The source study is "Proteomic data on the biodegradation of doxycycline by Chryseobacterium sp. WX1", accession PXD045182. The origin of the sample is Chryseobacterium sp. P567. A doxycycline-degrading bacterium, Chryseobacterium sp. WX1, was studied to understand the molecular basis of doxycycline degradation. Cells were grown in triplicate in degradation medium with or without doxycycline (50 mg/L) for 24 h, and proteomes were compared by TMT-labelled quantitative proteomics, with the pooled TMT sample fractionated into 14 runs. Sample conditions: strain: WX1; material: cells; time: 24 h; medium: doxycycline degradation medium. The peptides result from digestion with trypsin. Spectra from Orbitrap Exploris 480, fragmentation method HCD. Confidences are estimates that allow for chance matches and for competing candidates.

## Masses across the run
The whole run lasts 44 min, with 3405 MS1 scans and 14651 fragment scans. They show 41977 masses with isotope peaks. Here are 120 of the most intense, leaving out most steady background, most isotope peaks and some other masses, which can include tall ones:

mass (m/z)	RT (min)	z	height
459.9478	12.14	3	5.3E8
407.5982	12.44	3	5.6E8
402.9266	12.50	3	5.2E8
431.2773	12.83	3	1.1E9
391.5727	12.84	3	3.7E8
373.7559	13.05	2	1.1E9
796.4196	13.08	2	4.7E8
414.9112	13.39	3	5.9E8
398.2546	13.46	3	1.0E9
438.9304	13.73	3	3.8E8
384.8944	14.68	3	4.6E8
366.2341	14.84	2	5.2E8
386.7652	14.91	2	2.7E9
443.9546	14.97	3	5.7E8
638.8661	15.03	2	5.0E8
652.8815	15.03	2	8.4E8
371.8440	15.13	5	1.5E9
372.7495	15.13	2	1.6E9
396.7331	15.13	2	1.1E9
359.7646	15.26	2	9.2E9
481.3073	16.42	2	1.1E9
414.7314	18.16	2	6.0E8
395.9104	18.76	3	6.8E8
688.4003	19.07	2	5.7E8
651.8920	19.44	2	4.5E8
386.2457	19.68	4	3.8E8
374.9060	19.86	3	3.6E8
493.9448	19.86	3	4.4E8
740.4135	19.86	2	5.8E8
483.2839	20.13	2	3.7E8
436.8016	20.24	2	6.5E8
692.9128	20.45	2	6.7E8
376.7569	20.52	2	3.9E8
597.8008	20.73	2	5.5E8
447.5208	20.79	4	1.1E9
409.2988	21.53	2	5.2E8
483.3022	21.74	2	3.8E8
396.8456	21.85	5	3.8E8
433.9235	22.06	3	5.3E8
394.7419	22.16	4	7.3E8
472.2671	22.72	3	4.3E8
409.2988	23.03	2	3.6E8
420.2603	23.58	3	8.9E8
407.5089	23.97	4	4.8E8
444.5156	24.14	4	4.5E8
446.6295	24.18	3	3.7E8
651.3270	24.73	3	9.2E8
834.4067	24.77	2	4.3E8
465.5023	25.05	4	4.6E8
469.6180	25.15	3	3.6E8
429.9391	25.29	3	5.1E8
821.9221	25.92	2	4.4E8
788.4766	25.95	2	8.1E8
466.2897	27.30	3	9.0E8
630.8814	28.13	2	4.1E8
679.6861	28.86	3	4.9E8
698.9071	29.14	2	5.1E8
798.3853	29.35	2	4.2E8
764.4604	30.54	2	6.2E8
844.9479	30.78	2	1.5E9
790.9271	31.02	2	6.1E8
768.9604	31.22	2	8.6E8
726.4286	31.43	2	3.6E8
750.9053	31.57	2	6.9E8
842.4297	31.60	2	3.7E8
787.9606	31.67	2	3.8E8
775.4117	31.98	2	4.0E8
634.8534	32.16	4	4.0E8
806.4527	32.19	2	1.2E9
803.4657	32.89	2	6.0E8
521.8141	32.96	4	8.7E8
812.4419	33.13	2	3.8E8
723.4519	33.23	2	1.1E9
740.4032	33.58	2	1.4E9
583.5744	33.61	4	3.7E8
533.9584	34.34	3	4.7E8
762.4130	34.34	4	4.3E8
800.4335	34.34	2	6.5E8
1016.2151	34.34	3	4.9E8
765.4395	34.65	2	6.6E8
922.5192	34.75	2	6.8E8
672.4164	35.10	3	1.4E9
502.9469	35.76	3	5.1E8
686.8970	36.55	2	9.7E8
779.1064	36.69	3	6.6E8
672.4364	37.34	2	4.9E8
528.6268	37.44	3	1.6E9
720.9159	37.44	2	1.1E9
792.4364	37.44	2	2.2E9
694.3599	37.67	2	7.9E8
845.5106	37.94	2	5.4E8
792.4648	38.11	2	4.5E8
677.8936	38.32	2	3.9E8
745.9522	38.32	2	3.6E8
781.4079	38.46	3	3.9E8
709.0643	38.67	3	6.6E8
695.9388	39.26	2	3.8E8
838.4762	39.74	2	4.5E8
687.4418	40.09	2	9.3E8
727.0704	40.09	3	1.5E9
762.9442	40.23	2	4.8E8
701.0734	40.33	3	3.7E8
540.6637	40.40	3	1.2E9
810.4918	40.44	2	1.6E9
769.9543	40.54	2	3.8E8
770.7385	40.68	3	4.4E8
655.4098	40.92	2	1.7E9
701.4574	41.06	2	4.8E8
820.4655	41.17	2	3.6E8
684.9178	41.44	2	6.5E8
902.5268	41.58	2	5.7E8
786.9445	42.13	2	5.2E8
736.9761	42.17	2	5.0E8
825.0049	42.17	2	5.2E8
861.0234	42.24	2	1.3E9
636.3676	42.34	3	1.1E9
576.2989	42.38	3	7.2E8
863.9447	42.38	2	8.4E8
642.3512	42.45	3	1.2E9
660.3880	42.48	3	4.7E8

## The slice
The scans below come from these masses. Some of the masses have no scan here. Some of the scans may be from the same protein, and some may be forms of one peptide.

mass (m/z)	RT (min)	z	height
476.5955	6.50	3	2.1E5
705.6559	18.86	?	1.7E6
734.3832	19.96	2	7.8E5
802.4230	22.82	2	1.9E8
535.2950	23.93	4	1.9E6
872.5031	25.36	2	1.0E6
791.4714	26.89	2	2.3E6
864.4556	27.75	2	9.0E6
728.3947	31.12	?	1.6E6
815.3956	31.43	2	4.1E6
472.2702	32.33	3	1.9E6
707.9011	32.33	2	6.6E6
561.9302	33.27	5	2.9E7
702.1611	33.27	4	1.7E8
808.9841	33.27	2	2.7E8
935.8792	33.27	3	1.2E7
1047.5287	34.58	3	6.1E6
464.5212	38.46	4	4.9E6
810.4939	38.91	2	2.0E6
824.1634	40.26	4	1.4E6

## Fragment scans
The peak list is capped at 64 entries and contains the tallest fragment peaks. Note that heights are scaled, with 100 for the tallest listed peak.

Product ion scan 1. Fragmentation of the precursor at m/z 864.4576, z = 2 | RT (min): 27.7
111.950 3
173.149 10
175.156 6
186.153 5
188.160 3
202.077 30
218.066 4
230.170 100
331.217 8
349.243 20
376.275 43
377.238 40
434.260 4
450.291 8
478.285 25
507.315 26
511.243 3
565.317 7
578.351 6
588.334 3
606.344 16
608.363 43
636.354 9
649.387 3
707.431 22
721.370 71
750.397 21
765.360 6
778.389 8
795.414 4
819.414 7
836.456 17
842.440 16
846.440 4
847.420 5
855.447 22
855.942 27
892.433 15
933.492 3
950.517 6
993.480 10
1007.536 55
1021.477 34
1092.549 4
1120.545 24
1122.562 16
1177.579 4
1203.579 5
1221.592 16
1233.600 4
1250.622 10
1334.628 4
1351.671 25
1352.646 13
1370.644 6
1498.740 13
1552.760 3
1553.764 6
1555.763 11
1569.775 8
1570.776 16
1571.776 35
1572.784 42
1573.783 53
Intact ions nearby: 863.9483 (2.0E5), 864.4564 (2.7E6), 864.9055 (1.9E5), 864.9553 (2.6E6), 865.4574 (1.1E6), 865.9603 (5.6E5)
Rank 1: [+229.1629]-FTQN[+0.9840]GNEVTMK[+229.1629]
Match confidence: secure
Protein: Superoxide dismutase family protein (EU348_19070, A0A411DS59, Chryseobacterium indologenes)
Explained peaks: 230.170 cleaved tag | 721.370 b4 | 1007.536 y7 | 608.363 y3 | 376.275 y1 | 377.238 b1 | 1021.477 b7 | 855.942 p-NH3++ | 507.315 y2 | 478.285 b2 | 1351.671 y10 | 1120.545 b8 | 855.447 p-H2O++ | 707.431 y4 | 750.397 a5 | 349.243 a1 | 1122.562 y8 | 1221.592 b9 | 606.344 b3 | 892.433 b6 | 1250.622 y9 | 993.480 a7 | 778.389 b5 | 450.291 a2 | 578.351 a3 | 950.517 y6 | 1203.579 b9-H2O | 1092.549 a8 | 1334.628 b10-H2O | 1233.600 y9-NH3 | 933.492 y6-NH3 | 588.334 b3-H2O

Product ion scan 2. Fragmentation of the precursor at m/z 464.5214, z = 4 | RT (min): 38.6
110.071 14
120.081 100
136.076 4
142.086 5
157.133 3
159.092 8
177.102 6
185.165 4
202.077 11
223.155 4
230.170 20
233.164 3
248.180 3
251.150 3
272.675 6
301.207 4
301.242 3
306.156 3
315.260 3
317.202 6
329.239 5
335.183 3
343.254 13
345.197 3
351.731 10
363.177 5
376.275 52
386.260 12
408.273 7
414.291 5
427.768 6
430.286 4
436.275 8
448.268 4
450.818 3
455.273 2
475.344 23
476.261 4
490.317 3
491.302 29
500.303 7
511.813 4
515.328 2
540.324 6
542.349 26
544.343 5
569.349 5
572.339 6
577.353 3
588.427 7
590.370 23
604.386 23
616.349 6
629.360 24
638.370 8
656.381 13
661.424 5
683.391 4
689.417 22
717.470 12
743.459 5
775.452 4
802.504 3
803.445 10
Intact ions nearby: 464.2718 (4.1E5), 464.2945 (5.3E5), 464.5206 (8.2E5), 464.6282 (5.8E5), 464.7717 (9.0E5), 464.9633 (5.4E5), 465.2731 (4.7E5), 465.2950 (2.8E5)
Rank 1: [+229.1629]-VGWGFGPAHILDK[+229.1629]
Match confidence: favoured
Competing matches: [+229.1629]-VGWGFGPAHIIDK[+229.1629] [outside chance]
The I/L forms fit the peaks equally well.
Protein: Aminotransferase class I/II-fold pyridoxal phosphate-dependent enzyme (EU348_11375, A0A411DN26, Chryseobacterium indologenes)
Explained peaks under the best match: 120.081 immonium F | 376.275 y1 | 491.302 y2 | 629.360 b4 | 604.386 y3 | 230.170 cleaved tag | 110.071 immonium H | 717.470 y4 | 386.260 b2 | 159.092 immonium W | 427.768 y5++ | 540.324 y8++ | 572.339 b3 | 329.239 b1 | 363.177 internal GPAH | 544.343 a3 | 511.813 y7++ | 223.155 internal HI-CO | 251.150 internal HI | 306.156 internal PAH | 301.242 a1

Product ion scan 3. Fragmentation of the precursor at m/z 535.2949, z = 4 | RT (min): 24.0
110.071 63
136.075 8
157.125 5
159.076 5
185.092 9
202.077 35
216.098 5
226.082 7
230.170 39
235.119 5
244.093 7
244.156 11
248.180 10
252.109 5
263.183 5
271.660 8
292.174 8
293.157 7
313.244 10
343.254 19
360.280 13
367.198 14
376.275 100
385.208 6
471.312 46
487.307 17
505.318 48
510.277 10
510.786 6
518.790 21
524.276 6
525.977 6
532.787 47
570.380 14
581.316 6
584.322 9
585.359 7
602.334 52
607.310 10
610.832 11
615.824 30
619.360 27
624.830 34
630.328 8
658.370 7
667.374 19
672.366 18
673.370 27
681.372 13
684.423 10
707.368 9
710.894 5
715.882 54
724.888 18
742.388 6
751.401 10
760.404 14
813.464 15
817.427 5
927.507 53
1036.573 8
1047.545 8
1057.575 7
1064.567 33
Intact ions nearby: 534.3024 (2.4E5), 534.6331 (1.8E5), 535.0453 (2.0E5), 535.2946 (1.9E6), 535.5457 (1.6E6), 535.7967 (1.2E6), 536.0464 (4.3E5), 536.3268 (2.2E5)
Rank 1: [+229.1629]-LQVNENHPSLSANEK[+229.1629]
Match confidence: secure
Protein: oxoglutarate dehydrogenase (succinyl-transferring) (EU348_07545, A0A411DKZ5, Chryseobacterium indologenes)
Explained peaks: 376.275 y1 | 110.071 immonium H | 715.882 b11-H2O++ | 927.507 b6 | 602.334 y3-NH3 | 505.318 y2 | 532.787 b7++ | 471.312 b2 | 230.170 cleaved tag | 624.830 b9++ | 1064.567 b7 | 615.824 b9-H2O++ | 619.360 y3 | 673.370 y4-NH3 | 343.254 b1 | 724.888 b11++ | 672.366 b10-H2O++ | 487.307 y2-H2O | 813.464 b5 | 760.404 b12++ | 570.380 b3 | 681.372 b10++ | 244.156 y2-H2O++ | 751.401 b12-H2O++ | 684.423 b4 | 185.092 internal PS | 1036.573 a7 | 1047.545 b7-NH3 | 1057.575 y8-NH3 | 226.082 internal NE-H2O | 244.093 internal NE | 524.276 b7-NH3++ | 581.316 b8++ | 385.208 internal PSLS | 252.109 internal NH | 216.098 internal NE-CO | 817.427 b13++ | 235.119 internal HP | 159.076 internal SA

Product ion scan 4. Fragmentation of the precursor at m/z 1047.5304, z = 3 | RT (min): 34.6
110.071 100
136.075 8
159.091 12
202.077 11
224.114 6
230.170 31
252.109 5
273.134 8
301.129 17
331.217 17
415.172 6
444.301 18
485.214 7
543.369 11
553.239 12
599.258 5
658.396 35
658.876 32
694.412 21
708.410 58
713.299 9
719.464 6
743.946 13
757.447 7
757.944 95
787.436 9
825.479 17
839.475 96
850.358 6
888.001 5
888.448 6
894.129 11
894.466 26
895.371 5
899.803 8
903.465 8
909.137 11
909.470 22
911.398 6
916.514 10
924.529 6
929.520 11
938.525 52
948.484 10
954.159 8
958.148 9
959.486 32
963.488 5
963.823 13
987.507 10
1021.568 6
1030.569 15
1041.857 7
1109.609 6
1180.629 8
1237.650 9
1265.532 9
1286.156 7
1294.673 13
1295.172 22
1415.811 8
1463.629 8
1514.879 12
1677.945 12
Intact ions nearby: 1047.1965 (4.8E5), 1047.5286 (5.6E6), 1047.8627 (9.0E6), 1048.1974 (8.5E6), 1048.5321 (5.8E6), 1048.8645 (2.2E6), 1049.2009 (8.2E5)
Rank 1: [+229.1629]-TIVDEGDK[+229.1629]VVYPTPSWNNNHYAY
Match confidence: secure
Protein: Aminotransferase class I/II-fold pyridoxal phosphate-dependent enzyme (EU348_11375, A0A411DN26, Chryseobacterium indologenes)
Explained peaks: 110.071 immonium H | 839.475 b11++ | 757.944 b10++ | 708.410 b9++ | 938.525 b13++ | 658.396 b4 | 959.486 b7 | 658.876 b8++ | 230.170 cleaved tag | 1295.172 b19++ isotope | 444.301 b2 | 331.217 b1 | 301.129 internal WN | 1030.569 b15++ | 1294.673 b19++ | 159.091 immonium W | 1514.879 b10 | 1677.945 b11 | 553.239 y4 | 543.369 b3 | 929.520 b13-H2O++ | 787.436 b5 | 1265.532 y10 | 1237.650 b18++ | 713.299 internal PSWNNN | 1180.629 b17++ | 273.134 internal WN-CO | 1463.629 y12 | 136.075 immonium Y | 1415.811 b9 | 1041.857 p-NH3+++ | 485.214 internal PSWN | 1286.156 b19-NH3++ | 224.114 internal NH-CO | 1021.568 b15-H2O++ | 719.464 internal K[+229.1629]VVY | 415.172 internal WNN | 252.109 internal NH | 895.371 y7 | 888.001 b12++ | 599.258 internal PSWNN

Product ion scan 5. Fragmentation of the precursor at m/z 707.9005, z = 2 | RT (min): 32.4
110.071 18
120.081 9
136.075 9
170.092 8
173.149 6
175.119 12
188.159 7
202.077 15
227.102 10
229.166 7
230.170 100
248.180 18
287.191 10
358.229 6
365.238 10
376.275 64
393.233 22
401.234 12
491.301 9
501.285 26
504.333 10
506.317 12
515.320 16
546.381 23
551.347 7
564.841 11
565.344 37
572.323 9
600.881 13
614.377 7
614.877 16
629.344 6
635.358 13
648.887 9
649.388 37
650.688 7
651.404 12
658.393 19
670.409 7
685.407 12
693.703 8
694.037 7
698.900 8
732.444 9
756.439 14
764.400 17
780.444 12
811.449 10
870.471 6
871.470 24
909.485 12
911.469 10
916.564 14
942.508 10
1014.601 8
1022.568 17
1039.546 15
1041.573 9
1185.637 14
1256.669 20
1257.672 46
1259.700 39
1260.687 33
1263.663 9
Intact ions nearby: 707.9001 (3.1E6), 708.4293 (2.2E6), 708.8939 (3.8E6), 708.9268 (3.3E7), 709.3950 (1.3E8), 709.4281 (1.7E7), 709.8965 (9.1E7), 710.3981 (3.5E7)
Rank 1: [+229.1629]-YLEEFQK[+229.1629]
Match confidence: secure
Protein: Chloramphenicol acetyltransferase (AOB46_12005, A0A0N0ZU92, Chryseobacterium indologenes)
Explained peaks: 230.170 cleaved tag | 376.275 y1 | 393.233 b1 | 764.400 b4 | 1022.568 y6 | 635.358 b3 | 651.404 y3 | 506.317 b2 | 909.485 y5 | 780.444 y4 | 365.238 a1 | 504.333 y2 | 911.469 b5 | 136.075 immonium Y | 120.081 immonium F | 698.900 p-H2O++

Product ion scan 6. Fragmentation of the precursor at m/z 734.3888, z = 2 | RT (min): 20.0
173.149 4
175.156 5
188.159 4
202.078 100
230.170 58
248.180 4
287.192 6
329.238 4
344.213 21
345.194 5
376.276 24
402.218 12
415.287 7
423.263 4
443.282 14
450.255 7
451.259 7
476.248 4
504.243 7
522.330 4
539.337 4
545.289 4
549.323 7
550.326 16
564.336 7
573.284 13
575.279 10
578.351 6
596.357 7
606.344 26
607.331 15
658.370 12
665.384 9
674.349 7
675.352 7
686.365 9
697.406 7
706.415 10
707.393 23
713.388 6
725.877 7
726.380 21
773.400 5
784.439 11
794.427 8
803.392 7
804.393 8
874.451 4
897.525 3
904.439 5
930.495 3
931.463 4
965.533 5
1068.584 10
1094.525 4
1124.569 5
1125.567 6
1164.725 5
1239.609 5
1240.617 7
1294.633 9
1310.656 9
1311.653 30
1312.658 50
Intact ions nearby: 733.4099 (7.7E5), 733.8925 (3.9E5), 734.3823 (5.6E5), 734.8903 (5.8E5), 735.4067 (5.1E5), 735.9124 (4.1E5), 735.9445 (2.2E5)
Rank 1: [+229.1629]-NC[+57.0215]AVETGMK[+229.1629]
Match confidence: secure
Protein: oxoglutarate dehydrogenase (succinyl-transferring) (EU348_07545, A0A411DKZ5, Chryseobacterium indologenes)
Explained peaks: 230.170 cleaved tag | 376.276 y1 | 344.213 b1 | 575.279 b3 | 665.384 y4 | 794.427 y5 | 725.877 p-NH3++ | 564.336 y3 | 504.243 b2 | 674.349 b4 | 803.392 b5 | 1125.567 y8 isotope | 1124.569 y8 | 904.439 b6 | 476.248 a2

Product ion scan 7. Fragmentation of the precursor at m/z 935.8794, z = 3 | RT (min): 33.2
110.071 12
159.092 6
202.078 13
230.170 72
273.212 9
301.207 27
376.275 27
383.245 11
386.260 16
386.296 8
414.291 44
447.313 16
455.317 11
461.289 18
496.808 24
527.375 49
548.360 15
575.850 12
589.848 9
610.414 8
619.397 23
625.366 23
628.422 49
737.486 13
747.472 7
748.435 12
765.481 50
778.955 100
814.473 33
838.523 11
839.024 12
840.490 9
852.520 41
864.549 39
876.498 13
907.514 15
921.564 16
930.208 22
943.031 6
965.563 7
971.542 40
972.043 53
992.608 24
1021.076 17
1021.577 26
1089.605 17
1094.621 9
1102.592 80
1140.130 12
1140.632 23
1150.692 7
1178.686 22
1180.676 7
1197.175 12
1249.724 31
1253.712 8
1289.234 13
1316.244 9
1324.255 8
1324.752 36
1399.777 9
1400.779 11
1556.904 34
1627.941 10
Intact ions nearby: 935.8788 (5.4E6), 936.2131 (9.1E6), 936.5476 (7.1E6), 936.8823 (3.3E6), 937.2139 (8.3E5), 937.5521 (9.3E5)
Rank 1: [+229.1629]-ALLTHVGAWAPK[+229.1629]PEQEATAK[+229.1629]
Match confidence: secure
Protein: Aminotransferase class I/II-fold pyridoxal phosphate-dependent enzyme (EU348_11375, A0A411DN26, Chryseobacterium indologenes)
Explained peaks: 778.955 y10++ | 1102.592 y8 | 230.170 cleaved tag | 972.043 y14++ isotope | 765.481 b5 | 628.422 b4 | 527.375 b3 | 414.291 b2 | 852.520 b12++ | 971.542 y14++ | 864.549 b6 | 1556.904 y10 | 814.473 y11++ | 1249.724 b10 | 301.207 b1 | 376.275 y1 | 1021.577 y15++ isotope | 992.608 b8 | 496.808 b8++ | 625.366 b10++ | 1140.632 y17++ isotope | 619.397 y4 | 930.208 p-NH3+++ | 1178.686 b9 | 461.289 b7++ | 1021.076 y15++ | 1089.605 y16++ | 921.564 b7 | 447.313 y2 | 548.360 y3 | 907.514 y12++ | 876.498 y6 | 737.486 a5 | 1140.130 y17++ | 110.071 immonium H | 748.435 y5 | 455.317 internal PK[+229.1629] | 383.245 b5++ | 1627.941 y11 | 273.212 a1 | 589.848 b9++ | 610.414 b4-H2O | 386.296 a2 | 747.472 b5-H2O | 1150.692 a9 | 965.563 b14++ | 943.031 y13++ | 159.092 immonium W

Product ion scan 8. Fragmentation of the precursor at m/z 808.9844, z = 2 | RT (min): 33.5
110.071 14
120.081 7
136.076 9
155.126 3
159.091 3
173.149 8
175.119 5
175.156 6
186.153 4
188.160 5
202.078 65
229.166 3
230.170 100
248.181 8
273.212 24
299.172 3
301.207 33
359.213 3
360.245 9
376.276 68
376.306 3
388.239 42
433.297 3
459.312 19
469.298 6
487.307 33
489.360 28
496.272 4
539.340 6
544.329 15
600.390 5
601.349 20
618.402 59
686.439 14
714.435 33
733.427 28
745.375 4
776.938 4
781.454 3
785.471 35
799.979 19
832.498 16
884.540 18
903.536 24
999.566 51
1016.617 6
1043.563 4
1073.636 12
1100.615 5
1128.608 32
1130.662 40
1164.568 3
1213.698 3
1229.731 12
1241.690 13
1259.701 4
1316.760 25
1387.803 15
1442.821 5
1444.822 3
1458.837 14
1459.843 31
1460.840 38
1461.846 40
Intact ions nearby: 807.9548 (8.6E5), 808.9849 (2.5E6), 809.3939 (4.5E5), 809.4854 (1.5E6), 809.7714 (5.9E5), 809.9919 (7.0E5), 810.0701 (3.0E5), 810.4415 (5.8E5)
Rank 1: [+229.1629]-ASVGGLAVDEIK[+229.1629]
Match confidence: secure
Protein: Aminotransferase class I/II-fold pyridoxal phosphate-dependent enzyme (EU348_11375, A0A411DN26, Chryseobacterium indologenes)
Explained peaks: 230.170 cleaved tag | 376.276 y1 | 618.402 y3 | 999.566 b9 | 388.239 b2 | 1130.662 y9 | 785.471 b7 | 714.435 b6 | 301.207 b1 | 487.307 b3 | 1128.608 b10 | 489.360 y2 | 733.427 y4 | 1316.760 y11 | 903.536 y6 | 273.212 a1 | 601.349 b5 | 799.979 p-H2O++ | 459.312 a3 | 884.540 b8 | 832.498 y5 | 544.329 b4 | 686.439 a6 | 1241.690 b11 | 1073.636 y8 | 1229.731 y10 | 360.245 a2 | 1016.617 y7 | 469.298 b3-H2O | 1100.615 a10 | 600.390 y3-H2O | 1213.698 a11 | 299.172 internal GGLA

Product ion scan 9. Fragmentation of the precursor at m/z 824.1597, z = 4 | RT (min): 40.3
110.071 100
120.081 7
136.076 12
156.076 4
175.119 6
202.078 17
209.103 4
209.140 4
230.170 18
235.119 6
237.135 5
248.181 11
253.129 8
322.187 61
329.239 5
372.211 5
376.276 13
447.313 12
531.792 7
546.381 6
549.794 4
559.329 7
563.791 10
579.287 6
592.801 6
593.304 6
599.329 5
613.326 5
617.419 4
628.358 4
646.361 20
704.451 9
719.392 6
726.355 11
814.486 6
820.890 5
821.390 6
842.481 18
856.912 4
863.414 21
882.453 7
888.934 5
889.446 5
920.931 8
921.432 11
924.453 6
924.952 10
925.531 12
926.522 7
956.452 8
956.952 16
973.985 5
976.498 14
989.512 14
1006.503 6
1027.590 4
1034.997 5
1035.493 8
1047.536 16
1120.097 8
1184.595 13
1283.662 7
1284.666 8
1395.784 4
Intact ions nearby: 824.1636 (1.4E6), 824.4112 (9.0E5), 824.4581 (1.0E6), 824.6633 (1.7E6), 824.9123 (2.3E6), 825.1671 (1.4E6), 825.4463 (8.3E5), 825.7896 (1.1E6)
Rank 1: [+229.1629]-VTESPVM[+15.9949]HVNADDAEAVVHAIHFAADFR
Match confidence: secure
Protein: oxoglutarate dehydrogenase (succinyl-transferring) (EU348_07545, A0A411DKZ5, Chryseobacterium indologenes)
Explained peaks: 110.071 immonium H | 322.187 y2 | 863.414 y7 | 646.361 b4 | 842.481 b6 | 230.170 cleaved tag | 1047.536 y9 | 956.952 b16++ isotope | 976.498 y8 | 989.512 b7 | 1184.595 y10 | 726.355 y6 | 921.432 b15++ isotope | 563.791 b8++ | 1035.493 y19++ isotope | 920.931 b15++ | 1284.666 y11 isotope | 956.452 b16++ | 1283.662 y11 | 120.081 immonium F | 559.329 b3 | 579.287 y5 | 175.119 y1 | 821.390 b13++ isotope | 593.304 y10++ isotope | 592.801 y10++ | 814.486 a6 | 329.239 b1 | 820.890 b13++ | 613.326 b9++ | 1034.997 y19++ | 237.135 internal HV | 209.140 internal HV-CO | 209.103 internal HA

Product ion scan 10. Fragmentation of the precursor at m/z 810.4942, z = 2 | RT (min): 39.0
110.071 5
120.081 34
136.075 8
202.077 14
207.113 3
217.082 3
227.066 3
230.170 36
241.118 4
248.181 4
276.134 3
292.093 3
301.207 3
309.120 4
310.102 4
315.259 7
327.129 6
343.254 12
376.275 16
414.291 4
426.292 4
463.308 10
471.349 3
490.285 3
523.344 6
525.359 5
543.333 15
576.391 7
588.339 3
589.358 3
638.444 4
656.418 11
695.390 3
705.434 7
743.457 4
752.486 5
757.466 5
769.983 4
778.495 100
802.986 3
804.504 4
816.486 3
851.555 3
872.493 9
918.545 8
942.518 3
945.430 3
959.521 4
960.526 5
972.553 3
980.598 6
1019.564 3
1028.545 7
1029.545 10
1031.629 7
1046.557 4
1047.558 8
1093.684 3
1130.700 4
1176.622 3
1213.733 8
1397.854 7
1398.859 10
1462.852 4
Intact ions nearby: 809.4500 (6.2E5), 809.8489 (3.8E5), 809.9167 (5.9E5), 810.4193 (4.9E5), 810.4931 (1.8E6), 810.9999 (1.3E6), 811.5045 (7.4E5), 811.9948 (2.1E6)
Rank 1: [+229.1629]-LM[+15.9949]VLNVELSK[+229.1629]
Match confidence: secure
Protein: TssN family type VI secretion system protein (EU348_11195, A0A411DMX2, Chryseobacterium indologenes)
Explained peaks: 778.495 p-CH4SO++ | 230.170 cleaved tag | 376.275 y1 | 343.254 b1 | 463.308 y2 | 918.545 y6 | 1213.733 y9-CH4SO | 1031.629 y7 | 705.434 y4 | 576.391 y3 | 315.259 a1 | 980.598 b7-CH4SO | 752.486 b5-CH4SO | 525.359 b3-CH4SO | 638.444 b4-CH4SO | 426.292 b2-CH4SO | 1130.700 y8 | 804.504 y5 | 851.555 b6-CH4SO | 816.486 b5 | 589.358 b3 | 1093.684 b8-CH4SO | 490.285 b2

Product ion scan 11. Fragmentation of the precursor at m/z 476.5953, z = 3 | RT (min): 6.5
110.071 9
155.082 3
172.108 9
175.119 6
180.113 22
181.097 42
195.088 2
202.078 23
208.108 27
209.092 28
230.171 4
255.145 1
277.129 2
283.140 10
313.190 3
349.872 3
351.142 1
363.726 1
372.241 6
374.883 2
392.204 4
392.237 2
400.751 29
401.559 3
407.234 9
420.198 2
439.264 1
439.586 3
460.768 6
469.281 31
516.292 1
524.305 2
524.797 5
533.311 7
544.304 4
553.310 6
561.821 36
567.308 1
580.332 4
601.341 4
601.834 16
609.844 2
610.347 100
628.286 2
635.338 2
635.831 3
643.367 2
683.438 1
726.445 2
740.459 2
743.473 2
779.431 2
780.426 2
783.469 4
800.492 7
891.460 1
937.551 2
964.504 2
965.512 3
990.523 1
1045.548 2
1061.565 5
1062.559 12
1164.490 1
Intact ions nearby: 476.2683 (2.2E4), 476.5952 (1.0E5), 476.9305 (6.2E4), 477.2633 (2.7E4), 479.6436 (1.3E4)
Rank 1: unidentified

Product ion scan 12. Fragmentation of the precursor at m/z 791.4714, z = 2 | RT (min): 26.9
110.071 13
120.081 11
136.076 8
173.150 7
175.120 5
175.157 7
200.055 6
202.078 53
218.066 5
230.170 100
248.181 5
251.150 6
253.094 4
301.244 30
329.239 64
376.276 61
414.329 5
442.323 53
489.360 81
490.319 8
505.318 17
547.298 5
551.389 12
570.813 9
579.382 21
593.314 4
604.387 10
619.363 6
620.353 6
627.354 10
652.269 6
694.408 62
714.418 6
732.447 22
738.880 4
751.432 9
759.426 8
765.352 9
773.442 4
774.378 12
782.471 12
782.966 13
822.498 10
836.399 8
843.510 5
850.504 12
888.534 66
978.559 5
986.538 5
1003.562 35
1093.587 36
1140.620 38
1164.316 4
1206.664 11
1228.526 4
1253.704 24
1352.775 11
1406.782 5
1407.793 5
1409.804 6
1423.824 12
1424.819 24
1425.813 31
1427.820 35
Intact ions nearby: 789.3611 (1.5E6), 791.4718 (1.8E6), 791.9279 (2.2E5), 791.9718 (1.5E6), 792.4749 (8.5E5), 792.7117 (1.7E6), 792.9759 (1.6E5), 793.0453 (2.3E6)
Rank 1: [+229.1629]-VLHN[+0.9840]GVQDLK[+229.1629]
Match confidence: secure
Protein: Aminotransferase class I/II-fold pyridoxal phosphate-dependent enzyme (EU348_11375, A0A411DN26, Chryseobacterium indologenes)
Explained peaks: 230.170 cleaved tag | 489.360 y2 | 888.534 y6 | 329.239 b1 | 694.408 b4 | 376.276 y1 | 442.323 b2 | 1140.620 y8 | 1093.587 b8 | 1003.562 y7 | 301.244 a1 | 1253.704 y9 | 732.447 y4 | 579.382 b3 | 782.966 p-NH3++ | 110.071 immonium H | 782.471 p-H2O++ | 551.389 a3 | 850.504 b6 | 1206.664 b9 | 604.387 y3 | 822.498 a6 | 627.354 y9++ | 751.432 b5 | 570.813 y8++ | 251.150 internal LH | 978.559 b7 | 547.298 b8++ | 986.538 y7-NH3 | 414.329 a2 | 253.094 internal HN[+0.9840]

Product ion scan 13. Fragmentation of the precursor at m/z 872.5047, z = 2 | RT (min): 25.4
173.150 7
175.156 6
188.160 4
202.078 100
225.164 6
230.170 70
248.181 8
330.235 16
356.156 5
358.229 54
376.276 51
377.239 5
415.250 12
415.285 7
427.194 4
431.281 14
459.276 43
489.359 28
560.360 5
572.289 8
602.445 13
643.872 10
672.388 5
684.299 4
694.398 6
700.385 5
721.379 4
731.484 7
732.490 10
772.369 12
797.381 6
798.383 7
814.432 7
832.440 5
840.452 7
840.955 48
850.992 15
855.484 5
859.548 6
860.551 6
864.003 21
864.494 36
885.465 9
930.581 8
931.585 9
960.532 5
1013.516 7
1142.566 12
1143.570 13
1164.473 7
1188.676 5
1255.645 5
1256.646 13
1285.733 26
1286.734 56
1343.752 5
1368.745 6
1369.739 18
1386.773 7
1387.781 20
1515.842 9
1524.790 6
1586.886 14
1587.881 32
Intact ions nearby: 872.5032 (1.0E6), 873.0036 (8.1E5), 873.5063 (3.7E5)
Rank 1: [+229.1629]-QTPGSNAQEIIK[+229.1629]
Match confidence: secure
Protein: Efflux RND transporter permease subunit (EU348_22145, A0A411DTR5, Chryseobacterium indologenes)
Explained peaks: 230.170 cleaved tag | 358.229 b1 | 376.276 y1 | 459.276 b2 | 489.359 y2 | 1285.733 y10 | 864.003 p-NH3++ | 1369.739 y11-NH3 | 330.235 a1 | 431.281 a2 | 1143.570 b9 isotope | 602.445 y3 | 1142.566 b9 | 931.585 y6 isotope | 885.465 b7 | 930.581 y6 | 814.432 b6 | 1013.516 b8 | 731.484 y4 | 1386.773 y11 | 1368.745 b11 | 859.548 y5 | 1255.645 b10 | 356.156 internal PGSN | 700.385 b5 | 672.388 a5 | 1188.676 y9 | 427.194 internal PGSNA

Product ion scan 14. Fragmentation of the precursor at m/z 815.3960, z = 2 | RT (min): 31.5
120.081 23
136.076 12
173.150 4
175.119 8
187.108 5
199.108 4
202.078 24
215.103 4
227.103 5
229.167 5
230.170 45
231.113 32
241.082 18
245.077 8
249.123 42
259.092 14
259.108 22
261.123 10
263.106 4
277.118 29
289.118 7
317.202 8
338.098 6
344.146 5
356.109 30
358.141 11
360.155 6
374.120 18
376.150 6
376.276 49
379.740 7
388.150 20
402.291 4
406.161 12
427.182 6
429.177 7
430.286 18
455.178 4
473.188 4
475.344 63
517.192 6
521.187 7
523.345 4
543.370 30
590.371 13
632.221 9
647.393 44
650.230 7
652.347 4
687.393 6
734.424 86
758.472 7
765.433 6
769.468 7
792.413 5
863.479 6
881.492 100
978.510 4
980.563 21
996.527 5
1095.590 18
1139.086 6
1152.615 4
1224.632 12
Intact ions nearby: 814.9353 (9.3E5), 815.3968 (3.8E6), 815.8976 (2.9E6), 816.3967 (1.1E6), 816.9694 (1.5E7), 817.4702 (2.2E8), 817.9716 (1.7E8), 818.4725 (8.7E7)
Rank 1: EFEEDVFSGDVK[+229.1629]
Match confidence: secure
Protein: oxoglutarate dehydrogenase (succinyl-transferring) (EU348_07545, A0A411DKZ5, Chryseobacterium indologenes)
Explained peaks: 881.492 y6 | 734.424 y5 | 475.344 y2 | 376.276 y1 | 230.170 cleaved tag | 647.393 y4 | 249.123 a2 | 356.109 internal EED-H2O | 277.118 b2 | 120.081 immonium F | 259.108 b2-H2O | 980.563 y7 | 388.150 b3-H2O | 1095.590 y8 | 374.120 internal EED | 241.082 internal EE-H2O | 259.092 internal EE | 590.371 y3 | 1224.632 y9 | 406.161 b3 | 632.221 b5-H2O | 245.077 internal ED | 650.230 b5 | 521.187 internal FEED | 517.192 b4-H2O | 863.479 y6-H2O | 344.146 internal EDV | 187.108 internal DV-CO | 215.103 internal DV | 473.188 internal EEDV

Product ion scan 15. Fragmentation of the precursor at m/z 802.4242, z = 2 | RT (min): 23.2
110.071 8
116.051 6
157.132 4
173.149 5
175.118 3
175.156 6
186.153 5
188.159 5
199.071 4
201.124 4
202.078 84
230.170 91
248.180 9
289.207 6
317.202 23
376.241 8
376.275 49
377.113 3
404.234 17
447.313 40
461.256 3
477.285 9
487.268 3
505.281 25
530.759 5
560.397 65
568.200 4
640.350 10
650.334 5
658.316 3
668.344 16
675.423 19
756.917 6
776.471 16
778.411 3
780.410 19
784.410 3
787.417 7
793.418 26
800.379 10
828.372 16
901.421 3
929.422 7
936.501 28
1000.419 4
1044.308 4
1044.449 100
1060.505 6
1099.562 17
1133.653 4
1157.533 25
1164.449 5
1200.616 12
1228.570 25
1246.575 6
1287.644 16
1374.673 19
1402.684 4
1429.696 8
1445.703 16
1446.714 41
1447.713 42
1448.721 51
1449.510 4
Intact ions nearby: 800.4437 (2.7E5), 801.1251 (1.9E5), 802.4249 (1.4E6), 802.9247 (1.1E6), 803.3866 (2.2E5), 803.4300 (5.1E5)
Rank 1: [+229.1629]-SSTYC[+57.0215]TDIAK[+229.1629]
Match confidence: secure
Protein: oxoglutarate dehydrogenase (succinyl-transferring) (EU348_07545, A0A411DKZ5, Chryseobacterium indologenes)
Explained peaks: 1044.449 b7 | 230.170 cleaved tag | 560.397 y3 | 376.275 y1 | 447.313 y2 | 936.501 y6 | 793.418 p-H2O++ | 505.281 b3 | 1157.533 b8 | 1228.570 b9 | 317.202 b1 | 675.423 y4 | 404.234 b2 | 1099.562 y7 | 668.344 b4 | 828.372 b5 | 1287.644 y9 | 776.471 y5 | 1200.616 y8 | 800.379 a5 | 640.350 a4 | 477.285 a3 | 376.241 a2 | 929.422 b6 | 289.207 a1 | 650.334 b4-H2O | 487.268 b3-H2O | 377.113 internal C[+57.0215]TD | 901.421 a6

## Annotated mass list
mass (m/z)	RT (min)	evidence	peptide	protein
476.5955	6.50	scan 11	not assigned	-
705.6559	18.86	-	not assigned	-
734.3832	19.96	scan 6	[+229.1629]-NC[+57.0215]AVETGMK[+229.1629]	oxoglutarate dehydrogenase (succinyl-transferring) (A0A411DKZ5)
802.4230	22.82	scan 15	[+229.1629]-SSTYC[+57.0215]TDIAK[+229.1629]	oxoglutarate dehydrogenase (succinyl-transferring) (A0A411DKZ5)
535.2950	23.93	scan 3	[+229.1629]-LQVNENHPSLSANEK[+229.1629]	oxoglutarate dehydrogenase (succinyl-transferring) (A0A411DKZ5)
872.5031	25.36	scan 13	[+229.1629]-QTPGSNAQEIIK[+229.1629]	Efflux RND transporter permease subunit (A0A411DTR5)
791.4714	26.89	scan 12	[+229.1629]-VLHN[+0.9840]GVQDLK[+229.1629]	Aminotransferase class I/II-fold pyridoxal phosphate-dependent enzyme (A0A411DN26)
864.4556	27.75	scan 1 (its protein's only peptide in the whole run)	[+229.1629]-FTQN[+0.9840]GNEVTMK[+229.1629]	Superoxide dismutase family protein (A0A411DS59) (rests on one peptide)
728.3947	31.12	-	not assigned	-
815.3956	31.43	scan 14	EFEEDVFSGDVK[+229.1629]	oxoglutarate dehydrogenase (succinyl-transferring) (A0A411DKZ5)
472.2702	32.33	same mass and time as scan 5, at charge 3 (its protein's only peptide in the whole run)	[+229.1629]-YLEEFQK[+229.1629]	Chloramphenicol acetyltransferase (A0A0N0ZU92) (rests on one peptide)
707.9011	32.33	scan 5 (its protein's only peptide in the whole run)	[+229.1629]-YLEEFQK[+229.1629]	Chloramphenicol acetyltransferase (A0A0N0ZU92) (rests on one peptide)
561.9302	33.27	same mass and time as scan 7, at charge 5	[+229.1629]-ALLTHVGAWAPK[+229.1629]PEQEATAK[+229.1629]	Aminotransferase class I/II-fold pyridoxal phosphate-dependent enzyme (A0A411DN26)
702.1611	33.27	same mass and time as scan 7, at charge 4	[+229.1629]-ALLTHVGAWAPK[+229.1629]PEQEATAK[+229.1629]	Aminotransferase class I/II-fold pyridoxal phosphate-dependent enzyme (A0A411DN26)
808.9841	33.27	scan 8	[+229.1629]-ASVGGLAVDEIK[+229.1629]	Aminotransferase class I/II-fold pyridoxal phosphate-dependent enzyme (A0A411DN26)
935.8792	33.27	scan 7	[+229.1629]-ALLTHVGAWAPK[+229.1629]PEQEATAK[+229.1629]	Aminotransferase class I/II-fold pyridoxal phosphate-dependent enzyme (A0A411DN26)
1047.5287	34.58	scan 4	[+229.1629]-TIVDEGDK[+229.1629]VVYPTPSWNNNHYAY	Aminotransferase class I/II-fold pyridoxal phosphate-dependent enzyme (A0A411DN26)
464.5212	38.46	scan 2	[+229.1629]-VGWGFGPAHILDK[+229.1629] (I or L uncertain)	Aminotransferase class I/II-fold pyridoxal phosphate-dependent enzyme (A0A411DN26)
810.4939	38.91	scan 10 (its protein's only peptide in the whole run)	[+229.1629]-LM[+15.9949]VLNVELSK[+229.1629]	TssN family type VI secretion system protein (A0A411DMX2) (rests on one peptide)
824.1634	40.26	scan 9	[+229.1629]-VTESPVM[+15.9949]HVNADDAEAVVHAIHFAADFR	oxoglutarate dehydrogenase (succinyl-transferring) (A0A411DKZ5)

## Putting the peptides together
- Scans 2, 4, 7, 8 and 12: 5 peptides of Aminotransferase class I/II-fold pyridoxal phosphate-dependent enzyme (EU348_11375, A0A411DN26, Chryseobacterium indologenes). These scans cover residues 112-134, 255-267, 270-289, 314-323 and 392-403 of its 417 residues.
- Scans 3, 6, 9, 14 and 15: 5 peptides of oxoglutarate dehydrogenase (succinyl-transferring) (EU348_07545, A0A411DKZ5, Chryseobacterium indologenes). These scans cover residues 136-144, 184-198, 284-295 and 402-439 of its 938 residues.